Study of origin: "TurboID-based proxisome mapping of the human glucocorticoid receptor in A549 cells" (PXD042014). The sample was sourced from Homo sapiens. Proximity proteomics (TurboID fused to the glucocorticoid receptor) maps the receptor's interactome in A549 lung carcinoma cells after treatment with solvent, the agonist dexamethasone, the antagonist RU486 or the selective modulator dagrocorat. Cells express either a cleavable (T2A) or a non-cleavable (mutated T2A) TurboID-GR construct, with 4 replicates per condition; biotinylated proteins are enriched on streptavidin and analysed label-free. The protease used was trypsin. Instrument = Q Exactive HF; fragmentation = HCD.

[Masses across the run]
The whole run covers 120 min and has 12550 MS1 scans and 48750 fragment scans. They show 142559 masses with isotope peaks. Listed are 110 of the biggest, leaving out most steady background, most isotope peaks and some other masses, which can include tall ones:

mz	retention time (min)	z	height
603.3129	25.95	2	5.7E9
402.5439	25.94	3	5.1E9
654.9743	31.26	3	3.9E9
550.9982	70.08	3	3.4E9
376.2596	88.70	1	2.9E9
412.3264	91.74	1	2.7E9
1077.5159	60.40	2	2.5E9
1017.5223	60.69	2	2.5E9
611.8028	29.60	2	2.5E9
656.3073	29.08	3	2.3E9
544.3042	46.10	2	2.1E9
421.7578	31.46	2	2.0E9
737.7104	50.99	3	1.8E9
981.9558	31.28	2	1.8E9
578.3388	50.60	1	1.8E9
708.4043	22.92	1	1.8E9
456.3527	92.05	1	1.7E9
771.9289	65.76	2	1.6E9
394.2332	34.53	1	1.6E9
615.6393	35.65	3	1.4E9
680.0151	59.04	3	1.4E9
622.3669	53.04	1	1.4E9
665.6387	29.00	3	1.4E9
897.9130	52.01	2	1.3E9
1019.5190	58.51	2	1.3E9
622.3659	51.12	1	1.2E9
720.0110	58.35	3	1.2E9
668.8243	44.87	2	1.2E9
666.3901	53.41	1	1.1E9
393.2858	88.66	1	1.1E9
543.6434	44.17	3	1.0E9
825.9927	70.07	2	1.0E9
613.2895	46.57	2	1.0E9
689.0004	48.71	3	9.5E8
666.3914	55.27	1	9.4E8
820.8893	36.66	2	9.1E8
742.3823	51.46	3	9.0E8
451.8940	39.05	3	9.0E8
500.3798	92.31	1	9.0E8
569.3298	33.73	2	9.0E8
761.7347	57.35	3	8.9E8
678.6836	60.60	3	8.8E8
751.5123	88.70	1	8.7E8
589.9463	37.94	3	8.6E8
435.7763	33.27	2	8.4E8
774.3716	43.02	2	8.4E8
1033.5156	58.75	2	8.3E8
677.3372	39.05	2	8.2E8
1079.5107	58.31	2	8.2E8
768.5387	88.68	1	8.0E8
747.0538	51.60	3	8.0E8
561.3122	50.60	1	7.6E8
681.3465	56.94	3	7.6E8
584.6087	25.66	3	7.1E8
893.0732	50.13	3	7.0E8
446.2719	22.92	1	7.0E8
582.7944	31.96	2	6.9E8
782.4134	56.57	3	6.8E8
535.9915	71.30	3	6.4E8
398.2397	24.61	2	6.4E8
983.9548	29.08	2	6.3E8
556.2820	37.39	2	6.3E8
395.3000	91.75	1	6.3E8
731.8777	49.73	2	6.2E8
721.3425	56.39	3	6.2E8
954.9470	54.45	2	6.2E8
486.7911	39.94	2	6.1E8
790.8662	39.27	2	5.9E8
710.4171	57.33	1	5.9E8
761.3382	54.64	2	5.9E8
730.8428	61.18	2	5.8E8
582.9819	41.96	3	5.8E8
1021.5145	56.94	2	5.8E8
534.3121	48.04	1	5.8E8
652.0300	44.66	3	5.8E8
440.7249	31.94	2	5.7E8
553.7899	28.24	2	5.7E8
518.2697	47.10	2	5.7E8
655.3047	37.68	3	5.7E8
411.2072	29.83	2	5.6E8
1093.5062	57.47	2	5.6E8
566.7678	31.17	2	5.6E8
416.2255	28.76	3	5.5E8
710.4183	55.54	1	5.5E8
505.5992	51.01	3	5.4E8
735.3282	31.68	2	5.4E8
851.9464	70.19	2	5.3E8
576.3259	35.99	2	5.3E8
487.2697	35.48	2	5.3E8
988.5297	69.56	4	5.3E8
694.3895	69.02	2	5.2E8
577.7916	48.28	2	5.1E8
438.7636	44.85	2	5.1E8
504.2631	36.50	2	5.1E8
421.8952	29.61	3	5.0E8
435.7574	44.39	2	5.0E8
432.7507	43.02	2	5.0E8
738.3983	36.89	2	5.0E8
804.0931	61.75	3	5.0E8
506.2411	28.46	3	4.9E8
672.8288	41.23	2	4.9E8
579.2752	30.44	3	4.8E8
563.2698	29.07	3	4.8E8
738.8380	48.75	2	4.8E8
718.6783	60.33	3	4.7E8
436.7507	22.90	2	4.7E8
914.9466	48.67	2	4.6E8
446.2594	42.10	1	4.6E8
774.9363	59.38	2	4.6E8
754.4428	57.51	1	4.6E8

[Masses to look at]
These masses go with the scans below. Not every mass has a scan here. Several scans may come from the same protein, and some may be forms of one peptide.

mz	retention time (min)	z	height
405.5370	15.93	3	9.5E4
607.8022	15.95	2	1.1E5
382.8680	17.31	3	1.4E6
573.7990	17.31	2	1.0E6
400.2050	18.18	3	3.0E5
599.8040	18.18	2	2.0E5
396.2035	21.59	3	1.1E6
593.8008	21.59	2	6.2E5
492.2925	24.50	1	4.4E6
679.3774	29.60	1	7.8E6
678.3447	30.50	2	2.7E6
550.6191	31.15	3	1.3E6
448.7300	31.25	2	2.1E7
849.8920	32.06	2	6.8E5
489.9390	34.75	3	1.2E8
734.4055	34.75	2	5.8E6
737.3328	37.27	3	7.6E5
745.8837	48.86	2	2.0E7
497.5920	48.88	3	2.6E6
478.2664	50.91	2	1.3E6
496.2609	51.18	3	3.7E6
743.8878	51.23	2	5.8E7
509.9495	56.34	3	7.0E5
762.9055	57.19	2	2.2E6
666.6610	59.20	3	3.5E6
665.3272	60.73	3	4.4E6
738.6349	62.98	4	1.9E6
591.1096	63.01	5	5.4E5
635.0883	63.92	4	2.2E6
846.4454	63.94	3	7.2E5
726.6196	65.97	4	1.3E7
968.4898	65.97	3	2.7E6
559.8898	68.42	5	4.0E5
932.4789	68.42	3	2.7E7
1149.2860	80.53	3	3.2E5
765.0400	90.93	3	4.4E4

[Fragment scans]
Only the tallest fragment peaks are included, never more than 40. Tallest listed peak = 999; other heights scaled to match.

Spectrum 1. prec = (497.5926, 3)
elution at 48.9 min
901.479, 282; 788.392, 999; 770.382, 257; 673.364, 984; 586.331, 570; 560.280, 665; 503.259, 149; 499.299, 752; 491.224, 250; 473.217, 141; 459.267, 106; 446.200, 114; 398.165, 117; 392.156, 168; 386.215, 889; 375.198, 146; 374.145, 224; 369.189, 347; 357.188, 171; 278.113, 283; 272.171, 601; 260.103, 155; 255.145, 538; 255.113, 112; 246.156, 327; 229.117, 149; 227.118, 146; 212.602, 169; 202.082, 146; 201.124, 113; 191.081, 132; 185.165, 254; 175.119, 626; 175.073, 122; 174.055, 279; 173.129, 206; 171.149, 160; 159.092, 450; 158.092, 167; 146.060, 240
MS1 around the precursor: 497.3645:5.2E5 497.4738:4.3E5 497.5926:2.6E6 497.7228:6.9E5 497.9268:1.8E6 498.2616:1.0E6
Fragment matches: {"y1-NH3": 158.092, "imm(W)": 159.092, "int. SI-CO": 173.129, "int. SS": 175.073, "y1": 175.119, "int. SI": 201.124, "b3": 202.082, "int. ID": 229.117, "y2-NH3": 255.145, "int. SW(kyn)-H2O": 260.103, "y2": 272.171, "int. SW(kyn)": 278.113, "y3-NH3": 369.189, "b4-H2O": 374.145, "y3": 386.215, "b4": 392.156, "b5-H2O": 473.217, "b5": 491.224, "y4": 499.299, "y5": 586.331, "y6": 673.364, "y7-H2O": 770.382, "y7": 788.392, "y8": 901.479}
Proposed peptide: GGSW(kyn)VVIDSSINPR (0.90)
Source protein: Acetyl-CoA carboxylase 1 (ACACA, Q13085)

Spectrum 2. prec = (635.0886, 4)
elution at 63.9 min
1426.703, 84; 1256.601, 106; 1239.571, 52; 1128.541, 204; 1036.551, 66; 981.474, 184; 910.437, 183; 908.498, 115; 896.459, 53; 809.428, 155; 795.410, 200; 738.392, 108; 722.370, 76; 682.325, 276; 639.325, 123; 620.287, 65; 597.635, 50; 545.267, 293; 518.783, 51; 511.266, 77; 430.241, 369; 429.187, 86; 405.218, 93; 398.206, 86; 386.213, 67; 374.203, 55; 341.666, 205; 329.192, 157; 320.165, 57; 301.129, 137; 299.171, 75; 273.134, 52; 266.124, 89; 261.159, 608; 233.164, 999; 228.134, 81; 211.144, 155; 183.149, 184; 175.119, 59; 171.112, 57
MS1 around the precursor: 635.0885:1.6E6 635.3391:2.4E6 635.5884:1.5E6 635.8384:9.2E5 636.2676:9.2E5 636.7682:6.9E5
Fragment matches: {"int. VA": 171.112, "y1": 175.119, "int. IP-CO": 183.149, "int. IP": 211.144, "int. QV": 228.134, "a2": 233.164, "b2": 261.159, "int. HQ": 266.124, "y5²⁺": 273.134, "int. QVA": 299.171, "int. YH": 301.129, "y3": 329.192, "y6²⁺": 341.666, "y7²⁺": 398.206, "int. YHQ": 429.187, "y4": 430.241, "int. PIYH": 511.266, "y5": 545.267, "y16³⁺": 597.635, "y11-NH3²⁺": 620.287, "int. PIYHQ": 639.325, "y6": 682.325, "int. PIYHQV": 738.392, "y7": 795.410, "y8": 910.437, "y9": 981.474, "y10": 1128.541, "y11-NH3": 1239.571, "y11": 1256.601, "y13": 1426.703}
Proposed peptide: FLIPIYHQVAVQFADLHDTPGR (0.99)
Source protein: Acetyl-CoA carboxylase 1 (ACACA, Q13085)

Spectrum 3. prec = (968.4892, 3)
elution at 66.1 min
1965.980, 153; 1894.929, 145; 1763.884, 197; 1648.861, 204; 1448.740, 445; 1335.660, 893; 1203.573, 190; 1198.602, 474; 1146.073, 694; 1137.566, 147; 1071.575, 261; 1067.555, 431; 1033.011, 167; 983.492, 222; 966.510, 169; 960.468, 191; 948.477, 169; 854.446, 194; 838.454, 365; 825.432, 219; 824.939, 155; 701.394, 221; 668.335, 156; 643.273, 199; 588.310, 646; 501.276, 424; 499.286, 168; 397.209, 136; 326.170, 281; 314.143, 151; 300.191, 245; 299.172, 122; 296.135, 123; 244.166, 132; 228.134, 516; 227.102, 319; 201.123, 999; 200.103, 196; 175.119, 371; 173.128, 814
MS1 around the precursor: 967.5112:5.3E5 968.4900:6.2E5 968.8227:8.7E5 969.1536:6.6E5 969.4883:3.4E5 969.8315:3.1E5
Fragment matches: {"a2": 173.128, "y1": 175.119, "int. QA": 200.103, "b2": 201.123, "int. PE": 227.102, "int. VQ": 228.134, "int. VQA": 299.172, "b3": 300.191, "int. QAN": 314.143, "int. PEV": 326.170, "int. PEVA": 397.209, "b5": 499.286, "y4": 501.276, "y5": 588.310, "int. PEVAMD": 643.273, "y11²⁺": 668.335, "y6": 701.394, "y14²⁺": 824.939, "y7": 838.454, "b18-H2O²⁺": 960.468, "y8": 966.510, "y17²⁺": 983.492, "y18²⁺": 1033.011, "y9": 1067.555, "y20-NH3²⁺": 1137.566, "y20²⁺": 1146.073, "y10": 1198.602, "y11": 1335.660, "y12": 1448.740, "y14": 1648.861, "y15": 1763.884, "y16": 1894.929, "y17": 1965.980}
Proposed peptide: SLVQANPEVAMDSIIHMTQHISPTQR (0.99)
Source protein: Acetyl-CoA carboxylase 1 (ACACA, Q13085)

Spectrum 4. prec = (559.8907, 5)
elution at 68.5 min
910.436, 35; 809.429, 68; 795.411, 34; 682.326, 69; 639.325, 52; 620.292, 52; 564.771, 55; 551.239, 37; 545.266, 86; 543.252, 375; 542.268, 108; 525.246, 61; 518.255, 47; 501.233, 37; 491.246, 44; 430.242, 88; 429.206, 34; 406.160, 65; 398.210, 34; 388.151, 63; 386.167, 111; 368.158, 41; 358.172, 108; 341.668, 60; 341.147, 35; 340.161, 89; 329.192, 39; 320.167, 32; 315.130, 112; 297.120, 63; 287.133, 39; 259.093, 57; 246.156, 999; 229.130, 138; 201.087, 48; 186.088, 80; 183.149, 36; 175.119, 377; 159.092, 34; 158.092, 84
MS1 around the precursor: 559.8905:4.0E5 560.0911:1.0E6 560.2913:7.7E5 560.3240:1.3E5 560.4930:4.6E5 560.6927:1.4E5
Compared with scan 2, this peptide measures about 258.09 Da heavier. Recurring here: that scan's y3, y4, y5, y6, y6²⁺, y7, y7²⁺ and y8.
Fragment matches: {"y1-NH3": 158.092, "y1": 175.119, "b2": 259.093, "y3": 329.192, "y6²⁺": 341.668, "b3-H2O": 388.151, "y7²⁺": 398.210, "b3": 406.160, "y4": 430.242, "y9²⁺": 491.246, "b4-H2O": 501.233, "y5": 545.266, "y10²⁺": 564.771, "y11-NH3²⁺": 620.292, "int. PIYHQ": 639.325, "y6": 682.326, "y7": 795.411, "y8": 910.436}
Proposed peptide: EEFLIPIYHQVAVQFADLHDTPGR (0.90)
Source protein: Acetyl-CoA carboxylase 1 (ACACA, Q13085)

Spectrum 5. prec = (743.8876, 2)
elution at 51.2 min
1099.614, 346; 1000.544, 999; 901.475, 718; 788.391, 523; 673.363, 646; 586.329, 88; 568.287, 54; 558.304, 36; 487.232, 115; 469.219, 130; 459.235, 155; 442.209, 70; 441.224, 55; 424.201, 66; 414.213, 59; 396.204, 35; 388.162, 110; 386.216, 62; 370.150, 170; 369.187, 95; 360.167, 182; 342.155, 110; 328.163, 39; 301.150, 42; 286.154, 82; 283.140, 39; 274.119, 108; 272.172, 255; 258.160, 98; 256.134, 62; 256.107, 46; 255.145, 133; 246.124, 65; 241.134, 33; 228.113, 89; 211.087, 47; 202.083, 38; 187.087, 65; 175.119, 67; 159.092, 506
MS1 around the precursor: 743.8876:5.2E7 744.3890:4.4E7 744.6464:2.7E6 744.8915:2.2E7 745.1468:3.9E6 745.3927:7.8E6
Relative to scan 1, the neutral mass is about 4.00 Da lighter. Shared peaks include that scan's b3, y1, y2, y3, y5, y6, y7 and y8. Shifted by that mass: scan 1's b4 to 388.162, b5 to 487.232.
Fragment matches: {"imm(W)": 159.092, "y1": 175.119, "b3": 202.083, "int. SW-CO": 246.124, "y2-NH3": 255.145, "int. SW-H2O": 256.107, "int. WV-CO": 258.160, "y2": 272.172, "int. SW": 274.119, "int. WV": 286.154, "a4": 360.167, "y3-NH3": 369.187, "b4-H2O": 370.150, "y3": 386.216, "b4": 388.162, "a5": 459.235, "b5-H2O": 469.219, "b5": 487.232, "b6-H2O": 568.287, "y5": 586.329, "y6": 673.363, "y7": 788.391, "y8": 901.475, "y9": 1000.544, "y10": 1099.614}
Proposed peptide: GGSWVVIDSSINPR (0.99)
Source protein: Acetyl-CoA carboxylase 1 (ACACA, Q13085)

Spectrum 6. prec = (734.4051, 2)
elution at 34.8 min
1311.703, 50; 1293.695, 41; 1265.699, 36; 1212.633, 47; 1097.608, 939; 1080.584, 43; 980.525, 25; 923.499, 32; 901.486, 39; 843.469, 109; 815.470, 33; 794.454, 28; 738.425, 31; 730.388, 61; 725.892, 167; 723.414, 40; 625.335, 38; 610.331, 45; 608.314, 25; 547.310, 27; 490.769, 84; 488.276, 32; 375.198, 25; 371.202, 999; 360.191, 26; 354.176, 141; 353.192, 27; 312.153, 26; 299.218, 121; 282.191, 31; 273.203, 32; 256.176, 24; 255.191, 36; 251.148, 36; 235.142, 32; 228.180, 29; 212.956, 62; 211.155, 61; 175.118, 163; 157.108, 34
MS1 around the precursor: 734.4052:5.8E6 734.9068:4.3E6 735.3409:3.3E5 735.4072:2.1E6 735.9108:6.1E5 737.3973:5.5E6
Fragment matches: {"y1-H2O": 157.108, "y1": 175.118, "a2": 228.180, "int. IH": 251.148, "b2": 256.176, "int. VDP": 312.153, "b3-H2O": 353.192, "b3-NH3": 354.176, "int. PVY": 360.191, "b3": 371.202, "y3": 375.198, "y4": 488.276, "b8²⁺": 490.769, "b9²⁺": 547.310, "y5-NH3": 608.314, "int. PVYIH": 610.331, "y5": 625.335, "int. PVYIHL": 723.414, "precursor-NH3²⁺": 725.892, "b6": 730.388, "y6": 738.425, "a7": 815.470, "b7": 843.469, "y7": 901.486, "b8": 980.525, "y9-NH3": 1080.584, "y9": 1097.608, "y10": 1212.633, "a11": 1265.699, "b11": 1293.695, "y11": 1311.703}
Proposed peptide: RVDPVYIHLAER (0.99)
Source protein: Acetyl-CoA carboxylase 1 (ACACA, Q13085)

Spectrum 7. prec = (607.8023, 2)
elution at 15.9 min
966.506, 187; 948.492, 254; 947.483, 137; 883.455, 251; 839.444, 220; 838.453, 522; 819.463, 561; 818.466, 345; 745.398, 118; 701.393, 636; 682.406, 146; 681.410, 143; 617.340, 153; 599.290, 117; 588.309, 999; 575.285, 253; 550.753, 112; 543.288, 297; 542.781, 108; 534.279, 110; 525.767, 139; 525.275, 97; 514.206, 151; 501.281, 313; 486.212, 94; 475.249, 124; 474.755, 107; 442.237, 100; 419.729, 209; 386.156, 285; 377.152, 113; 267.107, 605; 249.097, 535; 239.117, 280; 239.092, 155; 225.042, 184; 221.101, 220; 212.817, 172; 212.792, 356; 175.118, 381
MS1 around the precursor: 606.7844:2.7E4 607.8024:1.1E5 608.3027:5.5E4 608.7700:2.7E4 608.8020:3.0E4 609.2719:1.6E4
Compared with scan 3, this peptide measures about 1688.86 Da lighter. Recurring here: scan 3's y1, y4, y5, y6, y7 and y8.
Fragment matches: {"y1": 175.118, "b3": 377.152, "y7²⁺": 419.729, "y8-H2O²⁺": 474.755, "y8-NH3²⁺": 475.249, "a4": 486.212, "y4": 501.281, "b4": 514.206, "y9-H2O²⁺": 525.275, "y9-NH3²⁺": 525.767, "y9²⁺": 534.279, "y5": 588.309, "precursor-NH3²⁺": 599.290, "y6": 701.393, "y7": 838.453, "y8-H2O": 948.492, "y8": 966.506}
Proposed peptide: M(ox)TQHISPTQR (0.99)
Source protein: Acetyl-CoA carboxylase 1 (ACACA, Q13085)

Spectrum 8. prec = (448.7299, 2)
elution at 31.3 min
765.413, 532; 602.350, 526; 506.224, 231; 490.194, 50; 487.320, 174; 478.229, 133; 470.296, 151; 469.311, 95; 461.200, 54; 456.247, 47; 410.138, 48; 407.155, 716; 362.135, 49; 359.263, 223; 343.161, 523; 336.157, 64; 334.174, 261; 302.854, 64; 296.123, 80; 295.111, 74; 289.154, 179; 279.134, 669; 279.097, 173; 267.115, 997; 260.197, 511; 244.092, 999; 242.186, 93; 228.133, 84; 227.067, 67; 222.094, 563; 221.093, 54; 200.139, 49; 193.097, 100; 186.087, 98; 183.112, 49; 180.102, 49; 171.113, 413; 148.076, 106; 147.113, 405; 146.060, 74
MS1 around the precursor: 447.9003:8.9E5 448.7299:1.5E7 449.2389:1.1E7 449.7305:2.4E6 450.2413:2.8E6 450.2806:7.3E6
Fragment matches: {"y1": 147.113, "y2-H2O": 242.186, "y2": 260.197, "a2": 267.115, "b2": 295.111, "int. DQV": 343.161, "y3": 359.263, "int. YDQ": 407.155, "b3": 410.138, "int. DQVL": 456.247, "y4-H2O": 469.311, "y4-NH3": 470.296, "y4": 487.320, "int. YDQV": 506.224, "y5": 602.350, "y6": 765.413}
Proposed peptide: MYDQVLK (0.99)
Source protein: Acetyl-CoA carboxylase 1 (ACACA, Q13085) (or a close relative)

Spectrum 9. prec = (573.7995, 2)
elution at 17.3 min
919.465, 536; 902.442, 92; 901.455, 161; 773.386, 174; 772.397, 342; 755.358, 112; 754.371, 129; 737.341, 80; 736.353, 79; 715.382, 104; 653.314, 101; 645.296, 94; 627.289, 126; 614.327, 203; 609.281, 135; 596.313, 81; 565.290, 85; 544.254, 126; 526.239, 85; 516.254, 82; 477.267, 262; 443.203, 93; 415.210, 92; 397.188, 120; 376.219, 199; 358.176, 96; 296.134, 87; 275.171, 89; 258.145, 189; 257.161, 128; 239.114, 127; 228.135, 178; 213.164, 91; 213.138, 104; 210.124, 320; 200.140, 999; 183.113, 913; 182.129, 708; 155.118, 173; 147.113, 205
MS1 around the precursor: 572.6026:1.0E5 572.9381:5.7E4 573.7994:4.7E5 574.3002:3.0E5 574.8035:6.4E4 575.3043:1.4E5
Fragment matches: {"y1": 147.113, "a2": 200.140, "b2-H2O": 210.124, "b2": 228.135, "int. TH": 239.114, "y2-H2O": 257.161, "y2-NH3": 258.145, "y2": 275.171, "int. GTH": 296.134, "b3-NH3": 358.176, "y3": 376.219, "int. FGTH": 443.203, "y4": 477.267, "precursor-NH3²⁺": 565.290, "y5-H2O": 596.313, "y5": 614.327, "y6": 715.382, "y7": 772.397, "y8-H2O": 901.455, "y8-NH3": 902.442, "y8": 919.465}
Proposed peptide: QVFGTHTTQK (0.99)
Source protein: Kinesin-like protein KIF23 (KIF23, Q02241)

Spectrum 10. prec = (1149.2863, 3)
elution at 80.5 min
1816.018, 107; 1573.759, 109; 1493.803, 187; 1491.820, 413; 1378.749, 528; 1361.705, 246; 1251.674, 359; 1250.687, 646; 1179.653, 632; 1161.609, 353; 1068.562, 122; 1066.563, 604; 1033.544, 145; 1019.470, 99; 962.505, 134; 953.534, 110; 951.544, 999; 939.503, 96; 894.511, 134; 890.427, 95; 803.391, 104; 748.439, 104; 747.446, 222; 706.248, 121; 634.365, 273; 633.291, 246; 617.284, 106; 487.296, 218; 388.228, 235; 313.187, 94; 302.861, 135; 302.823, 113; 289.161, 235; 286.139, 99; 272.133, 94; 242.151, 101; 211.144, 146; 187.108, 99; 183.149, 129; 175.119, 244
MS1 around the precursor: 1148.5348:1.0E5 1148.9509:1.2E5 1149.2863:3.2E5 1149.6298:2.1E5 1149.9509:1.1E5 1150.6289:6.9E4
Fragment matches: {"y1": 175.119, "int. PL-CO": 183.149, "int. VS": 187.108, "int. PL": 211.144, "int. LQ": 242.151, "y2-NH3": 272.133, "b3": 286.139, "y2": 289.161, "int. LQA": 313.187, "y3": 388.228, "y4": 487.296, "y5": 634.365, "y6": 747.446, "y7": 894.511, "y8": 951.544, "y9": 1066.563, "y10": 1179.653, "y11": 1250.687, "y12-NH3": 1361.705, "y12": 1378.749, "y13": 1491.820, "b16": 1573.759}
Proposed peptide: ADVSSTGQGVIDKDSLGPLLLQALDGFLFVVNR via the M+1 peak (0.90)
Source protein: Nuclear receptor coactivator 3 (NCOA3, Q9Y6Q9)

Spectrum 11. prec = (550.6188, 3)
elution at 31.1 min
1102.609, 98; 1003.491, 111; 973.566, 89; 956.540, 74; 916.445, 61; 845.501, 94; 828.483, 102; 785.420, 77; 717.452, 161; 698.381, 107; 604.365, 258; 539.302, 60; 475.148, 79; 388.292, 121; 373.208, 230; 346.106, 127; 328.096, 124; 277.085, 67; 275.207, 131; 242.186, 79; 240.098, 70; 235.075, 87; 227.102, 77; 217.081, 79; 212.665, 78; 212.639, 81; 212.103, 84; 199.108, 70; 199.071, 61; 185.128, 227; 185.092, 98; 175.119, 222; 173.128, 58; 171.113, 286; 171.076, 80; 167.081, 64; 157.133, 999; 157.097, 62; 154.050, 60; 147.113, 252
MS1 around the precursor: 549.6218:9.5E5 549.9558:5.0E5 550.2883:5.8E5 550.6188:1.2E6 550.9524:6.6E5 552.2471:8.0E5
Fragment matches: {"y1": 147.113, "a2": 157.133, "b2": 185.128, "int. ES-H2O": 199.071, "int. ES": 217.081, "int. SM(ox)": 235.075, "int. LK": 242.186, "y2": 275.207, "int. M(ox)E": 277.085, "y3": 388.292, "y5": 604.365, "y6": 717.452, "y7-NH3": 828.483, "y7": 845.501, "y8-NH3": 956.540, "y8": 973.566, "y9": 1102.609}
Proposed peptide: AIESM(ox)EQQLSELKK (0.99)
Source protein: Nucleoprotein TPR (TPR, P12270)

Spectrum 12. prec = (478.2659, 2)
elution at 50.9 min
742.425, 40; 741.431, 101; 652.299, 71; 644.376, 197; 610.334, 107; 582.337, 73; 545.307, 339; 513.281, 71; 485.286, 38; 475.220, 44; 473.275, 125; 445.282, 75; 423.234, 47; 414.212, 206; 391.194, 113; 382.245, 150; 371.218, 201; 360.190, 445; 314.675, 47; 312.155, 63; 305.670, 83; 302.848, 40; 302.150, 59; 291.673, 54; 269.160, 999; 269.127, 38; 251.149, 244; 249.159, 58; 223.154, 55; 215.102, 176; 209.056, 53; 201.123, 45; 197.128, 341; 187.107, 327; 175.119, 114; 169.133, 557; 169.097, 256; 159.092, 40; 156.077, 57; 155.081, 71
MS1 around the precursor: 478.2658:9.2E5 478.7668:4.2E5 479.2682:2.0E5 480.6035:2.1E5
Fragment matches: {"int. PV-CO": 169.133, "a2": 187.107, "int. PV": 197.128, "b2": 215.102, "y2-H2O": 251.149, "y2": 269.160, "b3": 312.155, "int. PVY": 360.190, "y6²⁺": 371.218, "y3": 382.245, "int. YIH": 414.212, "int. PVYI": 473.275, "int. DPVY": 475.220, "int. VYIH": 513.281, "y4": 545.307, "int. PVYIH": 610.334, "y5": 644.376, "y6": 741.431}
Proposed peptide: VDPVYIHL (0.99)
Source protein: Acetyl-CoA carboxylase 1 (ACACA, Q13085)

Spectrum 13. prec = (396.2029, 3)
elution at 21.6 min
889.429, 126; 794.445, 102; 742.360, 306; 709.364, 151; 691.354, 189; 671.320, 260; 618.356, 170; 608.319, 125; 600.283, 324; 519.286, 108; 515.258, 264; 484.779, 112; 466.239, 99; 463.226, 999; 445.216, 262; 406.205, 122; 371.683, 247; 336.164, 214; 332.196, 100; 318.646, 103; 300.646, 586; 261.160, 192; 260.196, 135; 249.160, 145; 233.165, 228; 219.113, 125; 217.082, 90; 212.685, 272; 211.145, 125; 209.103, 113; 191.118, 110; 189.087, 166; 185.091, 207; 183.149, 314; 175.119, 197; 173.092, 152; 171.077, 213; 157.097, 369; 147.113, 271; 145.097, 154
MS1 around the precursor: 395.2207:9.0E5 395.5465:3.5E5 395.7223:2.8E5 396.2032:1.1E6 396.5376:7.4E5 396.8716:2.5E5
Fragment matches: {"a2": 157.097, "y1": 175.119, "int. PL-CO": 183.149, "b2": 185.091, "int. FA-CO": 191.118, "int. AH": 209.103, "int. PL": 211.145, "int. FA": 219.113, "int. LF-CO": 233.165, "int. LF": 261.160, "y6²⁺": 300.646, "int. LFA": 332.196, "y7²⁺": 336.164, "y8²⁺": 371.683, "y4": 406.205, "y9²⁺": 445.216, "y5": 463.226, "y6": 600.283, "y7": 671.320, "y8": 742.360, "y9": 889.429}
Proposed peptide: SPLFAAHGGSSR (0.99)
Source protein: Glutamine-dependent NAD(+) synthetase (NADSYN1, Q6IA69)

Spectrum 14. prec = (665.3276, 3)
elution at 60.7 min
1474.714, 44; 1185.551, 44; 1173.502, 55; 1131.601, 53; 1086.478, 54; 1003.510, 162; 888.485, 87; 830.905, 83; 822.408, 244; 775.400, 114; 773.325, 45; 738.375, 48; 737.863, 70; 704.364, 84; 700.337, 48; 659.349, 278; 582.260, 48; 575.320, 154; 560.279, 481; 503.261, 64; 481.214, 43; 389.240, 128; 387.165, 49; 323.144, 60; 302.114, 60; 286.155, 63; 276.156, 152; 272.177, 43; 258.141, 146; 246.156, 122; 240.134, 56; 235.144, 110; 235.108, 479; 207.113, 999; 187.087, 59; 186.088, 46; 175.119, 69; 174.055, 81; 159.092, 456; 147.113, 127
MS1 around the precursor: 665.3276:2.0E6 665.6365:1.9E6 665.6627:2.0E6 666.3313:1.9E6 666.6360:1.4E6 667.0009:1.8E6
Fragment matches: {"y1": 147.113, "imm(W)": 159.092, "a2": 207.113, "b2": 235.108, "y2": 276.156, "int. VW": 286.155, "int. WD": 302.114, "int. AEW": 387.165, "y3": 389.240, "y4": 575.320, "y5": 704.364, "y12²⁺": 737.863, "y6": 775.400, "y13²⁺": 830.905, "y7": 888.485, "y8": 1003.510, "y9": 1131.601, "y12": 1474.714}
Proposed peptide: AYVWDNNKDLAEWLEK (0.99)
Source protein: Acetyl-CoA carboxylase 1 (ACACA, Q13085)

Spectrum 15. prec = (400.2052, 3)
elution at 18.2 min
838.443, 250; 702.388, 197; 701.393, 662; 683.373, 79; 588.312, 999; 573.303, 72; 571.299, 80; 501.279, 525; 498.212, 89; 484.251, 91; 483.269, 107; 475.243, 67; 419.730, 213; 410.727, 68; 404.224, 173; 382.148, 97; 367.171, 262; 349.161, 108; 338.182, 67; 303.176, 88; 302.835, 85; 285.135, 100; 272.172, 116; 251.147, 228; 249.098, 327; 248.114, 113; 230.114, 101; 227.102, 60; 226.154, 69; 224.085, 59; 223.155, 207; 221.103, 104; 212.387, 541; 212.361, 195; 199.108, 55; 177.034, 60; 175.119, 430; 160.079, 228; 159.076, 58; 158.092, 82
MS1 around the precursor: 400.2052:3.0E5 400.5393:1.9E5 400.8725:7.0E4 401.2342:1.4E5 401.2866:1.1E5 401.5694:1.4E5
Compared with scan 7, this peptide measures about 16.00 Da lighter. The peaks in common include that scan's y1, y4, y5, y6, y7 and y7²⁺. Moved by the same mass: that scan's b4 to 498.212.
Fragment matches: {"y1-NH3": 158.092, "y1": 175.119, "int. PT": 199.108, "int. TQ": 230.114, "y4²⁺": 251.147, "y2": 303.176, "int. HIS": 338.182, "int. TQH-H2O": 349.161, "int. TQH": 367.171, "y3": 404.224, "y7-H2O²⁺": 410.727, "y7²⁺": 419.730, "y8-NH3²⁺": 475.243, "y4-H2O": 483.269, "y4-NH3": 484.251, "b4": 498.212, "y4": 501.279, "y5": 588.312, "y6-H2O": 683.373, "y6": 701.393, "y7": 838.443}
Proposed peptide: MTQHISPTQR (0.99)
Source protein: Acetyl-CoA carboxylase 1 (ACACA, Q13085)

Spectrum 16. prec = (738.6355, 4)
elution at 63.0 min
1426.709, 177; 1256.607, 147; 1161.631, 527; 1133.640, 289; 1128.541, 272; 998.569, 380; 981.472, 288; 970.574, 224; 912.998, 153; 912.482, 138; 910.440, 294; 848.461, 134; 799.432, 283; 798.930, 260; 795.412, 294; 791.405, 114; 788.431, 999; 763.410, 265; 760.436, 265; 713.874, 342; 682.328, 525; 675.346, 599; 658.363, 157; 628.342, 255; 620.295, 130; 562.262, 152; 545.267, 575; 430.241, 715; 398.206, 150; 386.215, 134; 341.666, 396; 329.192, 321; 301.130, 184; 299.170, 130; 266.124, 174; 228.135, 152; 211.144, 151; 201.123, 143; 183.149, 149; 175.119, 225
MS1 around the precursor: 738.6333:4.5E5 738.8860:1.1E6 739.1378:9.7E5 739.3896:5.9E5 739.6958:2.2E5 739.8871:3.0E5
Relative to scan 4, this peptide measures about 156.10 Da heavier. The peaks in common include scan 4's y3, y4, y5, y6, y6²⁺, y7, y7²⁺ and y8. Shifted by that mass: scan 4's b3 to 562.262 (b4 here).
Fragment matches: {"y1": 175.119, "int. IP-CO": 183.149, "int. IP": 211.144, "int. QV": 228.135, "int. HQ": 266.124, "int. QVA": 299.170, "int. YH": 301.130, "y3": 329.192, "y6²⁺": 341.666, "y7²⁺": 398.206, "y4": 430.241, "y5": 545.267, "b4": 562.262, "y11-NH3²⁺": 620.295, "b5": 675.346, "y6": 682.328, "b11²⁺": 713.874, "a6": 760.436, "b12²⁺": 763.410, "b6": 788.431, "y7": 795.412, "b13²⁺": 798.930, "b13²⁺ isotope": 799.432, "b14²⁺": 848.461, "y8": 910.440, "a8": 970.574, "y9": 981.472, "b8": 998.569, "y10": 1128.541, "a9": 1133.640, "b9": 1161.631, "y11": 1256.607, "y13": 1426.709}
Proposed peptide: REEFLIPIYHQVAVQFADLHDTPGR (0.99)
Source protein: Acetyl-CoA carboxylase 1 (ACACA, Q13085)

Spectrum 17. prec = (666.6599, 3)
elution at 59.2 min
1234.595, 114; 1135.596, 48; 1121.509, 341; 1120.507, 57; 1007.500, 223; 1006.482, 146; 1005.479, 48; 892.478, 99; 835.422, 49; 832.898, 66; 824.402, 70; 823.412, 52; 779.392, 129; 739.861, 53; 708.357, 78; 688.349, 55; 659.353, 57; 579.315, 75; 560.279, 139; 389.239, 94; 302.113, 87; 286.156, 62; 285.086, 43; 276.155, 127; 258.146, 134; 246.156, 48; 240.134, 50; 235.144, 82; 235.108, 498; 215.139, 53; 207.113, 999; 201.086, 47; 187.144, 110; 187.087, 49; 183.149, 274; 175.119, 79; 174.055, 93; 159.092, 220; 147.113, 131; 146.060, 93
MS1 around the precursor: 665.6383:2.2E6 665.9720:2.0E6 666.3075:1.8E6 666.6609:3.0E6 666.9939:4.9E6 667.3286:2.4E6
Compared with scan 14, the neutral mass is about 4.00 Da heavier. The peaks in common include that scan's b2, y1, y2 and y3. Moved by the same mass: that scan's y4 to 579.315, y5 to 708.357, y6 to 779.392, y7 to 892.478, y8 to 1007.500.
Fragment matches: {"y1": 147.113, "imm(W)": 159.092, "int. AE": 201.086, "a2": 207.113, "b2": 235.108, "y2-H2O": 258.146, "y2": 276.155, "int. VW": 286.156, "int. WD": 302.113, "y3": 389.239, "y4": 579.315, "y5": 708.357, "y12²⁺": 739.861, "y6": 779.392, "y13²⁺": 832.898, "y7": 892.478, "y8": 1007.500, "y9": 1135.596}
Proposed peptide: AYVWDNNKDLAEW(kyn)LEK (0.90)
Source protein: Acetyl-CoA carboxylase 1 (ACACA, Q13085)

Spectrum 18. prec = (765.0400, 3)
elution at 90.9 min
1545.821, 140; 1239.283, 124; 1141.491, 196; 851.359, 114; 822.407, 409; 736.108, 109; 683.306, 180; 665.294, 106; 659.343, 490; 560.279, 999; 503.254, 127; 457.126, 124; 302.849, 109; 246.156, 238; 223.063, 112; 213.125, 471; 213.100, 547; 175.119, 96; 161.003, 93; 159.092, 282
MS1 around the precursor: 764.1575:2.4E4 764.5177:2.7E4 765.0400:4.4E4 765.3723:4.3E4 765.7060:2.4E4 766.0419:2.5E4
Fragment matches: no ion series assigned
Proposed peptide: unidentified

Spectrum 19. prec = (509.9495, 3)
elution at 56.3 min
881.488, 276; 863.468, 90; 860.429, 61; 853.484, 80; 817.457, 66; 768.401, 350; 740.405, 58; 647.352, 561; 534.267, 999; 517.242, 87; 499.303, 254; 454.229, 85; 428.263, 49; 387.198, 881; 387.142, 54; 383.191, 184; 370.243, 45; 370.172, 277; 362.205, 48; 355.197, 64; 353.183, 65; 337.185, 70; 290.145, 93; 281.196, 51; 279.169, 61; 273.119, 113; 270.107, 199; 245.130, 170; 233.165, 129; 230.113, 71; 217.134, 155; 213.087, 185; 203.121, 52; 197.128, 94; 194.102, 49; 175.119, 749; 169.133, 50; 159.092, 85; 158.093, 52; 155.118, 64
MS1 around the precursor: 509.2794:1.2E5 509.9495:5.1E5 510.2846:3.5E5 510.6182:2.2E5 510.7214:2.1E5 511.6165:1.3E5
Fragment matches: {"b2²⁺": 158.093, "imm(W)": 159.092, "y1": 175.119, "y3²⁺": 194.102, "int. PD": 213.087, "int. FP-CO": 217.134, "int. FP": 245.130, "int. PDG": 270.107, "y2-NH3": 273.119, "y2": 290.145, "y3-NH3": 370.172, "int. PDGL": 383.191, "y3": 387.198, "b3": 428.263, "b4": 499.303, "y4-NH3": 517.242, "y4": 534.267, "y5": 647.352, "a7": 740.405, "b7": 768.401, "y7": 817.457, "b8": 881.488}
Proposed peptide: KWLAPDGLIFPDR (0.99)
Source protein: Protein arginine N-methyltransferase 1 (PRMT1, Q99873)

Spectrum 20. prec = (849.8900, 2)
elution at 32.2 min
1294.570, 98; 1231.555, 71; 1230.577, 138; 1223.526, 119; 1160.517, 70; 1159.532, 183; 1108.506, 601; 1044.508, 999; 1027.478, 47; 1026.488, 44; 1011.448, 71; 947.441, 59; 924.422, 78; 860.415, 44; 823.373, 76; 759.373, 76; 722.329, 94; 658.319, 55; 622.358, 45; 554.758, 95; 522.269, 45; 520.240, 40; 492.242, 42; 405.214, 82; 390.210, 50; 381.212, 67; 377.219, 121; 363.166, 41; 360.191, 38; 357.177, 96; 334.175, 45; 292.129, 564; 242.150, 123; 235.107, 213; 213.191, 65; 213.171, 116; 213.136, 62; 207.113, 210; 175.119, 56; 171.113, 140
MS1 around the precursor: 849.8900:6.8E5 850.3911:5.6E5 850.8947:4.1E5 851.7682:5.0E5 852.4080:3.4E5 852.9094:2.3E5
Fragment matches: {"int. GL": 171.113, "y1": 175.119, "a2": 207.113, "b2": 235.107, "int. GLA": 242.150, "b3": 292.129, "int. YGL": 334.175, "int. GLAD": 357.177, "a4": 377.219, "y4": 390.210, "b4": 405.214, "y11²⁺": 554.758, "y7": 722.329, "y8-CH4SO": 759.373, "y8": 823.373, "y9": 924.422, "y10": 1011.448, "y11-CH4SO": 1044.508, "y11": 1108.506, "y12-CH4SO": 1159.532, "y12": 1223.526, "y13-CH4SO": 1230.577, "y13": 1294.570}
Proposed peptide: AYGLADPSTTGQM(ox)SGAR (0.99)
Source protein: Nuclear receptor coactivator 3 (NCOA3, Q9Y6Q9)

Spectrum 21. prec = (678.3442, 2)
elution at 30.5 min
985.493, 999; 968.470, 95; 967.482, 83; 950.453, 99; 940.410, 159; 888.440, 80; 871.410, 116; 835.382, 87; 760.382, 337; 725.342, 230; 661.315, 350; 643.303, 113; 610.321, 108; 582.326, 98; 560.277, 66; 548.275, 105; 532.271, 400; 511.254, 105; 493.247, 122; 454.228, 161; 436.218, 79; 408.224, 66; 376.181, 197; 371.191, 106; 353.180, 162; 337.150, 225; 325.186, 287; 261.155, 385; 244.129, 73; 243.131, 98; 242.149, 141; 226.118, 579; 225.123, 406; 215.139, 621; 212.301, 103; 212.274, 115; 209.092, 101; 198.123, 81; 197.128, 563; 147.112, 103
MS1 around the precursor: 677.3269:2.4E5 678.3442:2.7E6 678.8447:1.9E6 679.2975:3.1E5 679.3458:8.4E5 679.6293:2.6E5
Fragment matches: {"y1": 147.112, "int. QP-CO": 198.123, "a2": 215.139, "b2-H2O": 225.123, "int. QP": 226.118, "int. LQ": 242.149, "b2": 243.131, "y2-NH3": 244.129, "y2": 261.155, "int. PQV": 325.186, "b3-H2O": 353.180, "b3": 371.191, "y3": 376.181, "int. PQVE": 454.228, "y9²⁺": 493.247, "y5": 532.271, "y10-H2O²⁺": 548.275, "int. PQVEGV": 610.321, "y6-H2O": 643.303, "y6": 661.315, "y7": 760.382, "y8-NH3": 871.410, "y8": 888.440, "y9-H2O": 967.482, "y9-NH3": 968.470, "y9": 985.493}
Proposed peptide: ELQPQVEGVDNK (0.99)
Source protein: Nuclear receptor coactivator 3 (NCOA3, Q9Y6Q9)

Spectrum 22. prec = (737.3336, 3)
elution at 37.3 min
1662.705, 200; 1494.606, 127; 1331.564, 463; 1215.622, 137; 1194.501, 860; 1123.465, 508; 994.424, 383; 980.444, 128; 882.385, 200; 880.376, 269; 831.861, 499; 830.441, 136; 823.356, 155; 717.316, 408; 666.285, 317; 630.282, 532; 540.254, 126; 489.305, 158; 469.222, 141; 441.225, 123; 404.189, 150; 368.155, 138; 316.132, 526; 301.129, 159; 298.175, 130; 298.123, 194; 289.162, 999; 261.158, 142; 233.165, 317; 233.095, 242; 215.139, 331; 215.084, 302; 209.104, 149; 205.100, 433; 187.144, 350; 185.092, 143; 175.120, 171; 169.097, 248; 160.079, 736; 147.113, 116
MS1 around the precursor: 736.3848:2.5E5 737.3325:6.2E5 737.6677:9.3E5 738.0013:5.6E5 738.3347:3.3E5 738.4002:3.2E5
Fragment matches: {"int. PA": 169.097, "y1": 175.120, "int. SP": 185.092, "int. TL-CO": 187.144, "a2": 205.100, "int. HA": 209.104, "b2-H2O": 215.084, "int. TL": 215.139, "b2": 233.095, "y2": 289.162, "int. YH": 301.129, "b3-H2O": 316.132, "y3": 404.189, "int. PAYH": 469.222, "int. PAYHA": 540.254, "y5": 630.282, "y11²⁺": 666.285, "y6": 717.316, "y14²⁺": 831.861, "y7": 880.376, "y15²⁺": 882.385, "y17-H2O²⁺": 980.444, "y8": 994.424, "y9": 1123.465, "y10": 1194.501, "y11": 1331.564, "y14": 1662.705}
Proposed peptide: MTTLTPAYHAENYSPEDNR (0.99)
Source protein: Glutamine-dependent NAD(+) synthetase (NADSYN1, Q6IA69)

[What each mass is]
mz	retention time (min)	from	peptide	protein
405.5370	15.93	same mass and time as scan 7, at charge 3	M(ox)TQHISPTQR	ACACA
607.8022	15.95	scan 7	M(ox)TQHISPTQR	ACACA
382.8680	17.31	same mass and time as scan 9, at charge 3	QVFGTHTTQK	KIF23
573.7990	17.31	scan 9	QVFGTHTTQK	KIF23
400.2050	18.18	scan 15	MTQHISPTQR	ACACA
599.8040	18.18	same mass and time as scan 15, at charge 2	MTQHISPTQR	ACACA
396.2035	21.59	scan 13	SPLFAAHGGSSR	NADSYN1
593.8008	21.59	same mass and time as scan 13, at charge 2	SPLFAAHGGSSR	NADSYN1
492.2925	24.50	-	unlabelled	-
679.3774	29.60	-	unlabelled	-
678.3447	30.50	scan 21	ELQPQVEGVDNK	NCOA3
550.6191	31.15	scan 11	AIESM(ox)EQQLSELKK	TPR
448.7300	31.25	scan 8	MYDQVLK	ACACA (or a close relative)
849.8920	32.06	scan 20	AYGLADPSTTGQM(ox)SGAR	NCOA3
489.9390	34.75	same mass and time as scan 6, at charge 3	RVDPVYIHLAER	ACACA
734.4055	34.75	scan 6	RVDPVYIHLAER	ACACA
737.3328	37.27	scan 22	MTTLTPAYHAENYSPEDNR	NADSYN1
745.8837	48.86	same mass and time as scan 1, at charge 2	GGSW(kyn)VVIDSSINPR	ACACA
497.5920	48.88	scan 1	GGSW(kyn)VVIDSSINPR	ACACA
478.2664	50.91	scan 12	VDPVYIHL	ACACA
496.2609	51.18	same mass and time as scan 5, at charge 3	GGSWVVIDSSINPR	ACACA
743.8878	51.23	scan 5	GGSWVVIDSSINPR	ACACA
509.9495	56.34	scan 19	KWLAPDGLIFPDR	PRMT1
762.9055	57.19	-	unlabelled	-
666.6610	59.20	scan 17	AYVWDNNKDLAEW(kyn)LEK	ACACA
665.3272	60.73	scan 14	AYVWDNNKDLAEWLEK	ACACA
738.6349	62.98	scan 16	REEFLIPIYHQVAVQFADLHDTPGR	ACACA
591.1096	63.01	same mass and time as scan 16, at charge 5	REEFLIPIYHQVAVQFADLHDTPGR	ACACA
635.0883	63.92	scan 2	FLIPIYHQVAVQFADLHDTPGR	ACACA
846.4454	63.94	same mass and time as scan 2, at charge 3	FLIPIYHQVAVQFADLHDTPGR	ACACA
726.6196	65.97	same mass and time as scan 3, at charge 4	SLVQANPEVAMDSIIHMTQHISPTQR	ACACA
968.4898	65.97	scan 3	SLVQANPEVAMDSIIHMTQHISPTQR	ACACA
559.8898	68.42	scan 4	EEFLIPIYHQVAVQFADLHDTPGR	ACACA
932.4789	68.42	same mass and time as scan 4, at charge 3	EEFLIPIYHQVAVQFADLHDTPGR	ACACA
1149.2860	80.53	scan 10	ADVSSTGQGVIDKDSLGPLLLQALDGFLFVVNR via the M+1 peak	NCOA3
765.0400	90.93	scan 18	unlabelled	-

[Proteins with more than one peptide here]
- Scans 1, 2, 3, 4, 5, 6, 7, 8, 12, 14, 15, 16 and 17: 10 peptides of Acetyl-CoA carboxylase 1 (ACACA, Q13085). These scans cover residues 2056-2062, 2090-2103, 2139-2150, 2171-2195, 2261-2276 and 2306-2331 of its 2346 residues. 1 of the peptides could also come from a close relative.
- Scans 10, 20 and 21: 3 peptides of Nuclear receptor coactivator 3 (NCOA3, Q9Y6Q9). These scans cover residues 98-130, 416-432 and 754-765 of its 1424 residues.
- Scans 13 and 22: 2 peptides of Glutamine-dependent NAD(+) synthetase (NADSYN1, Q6IA69). These scans cover residues 465-476 and 650-668 of its 706 residues.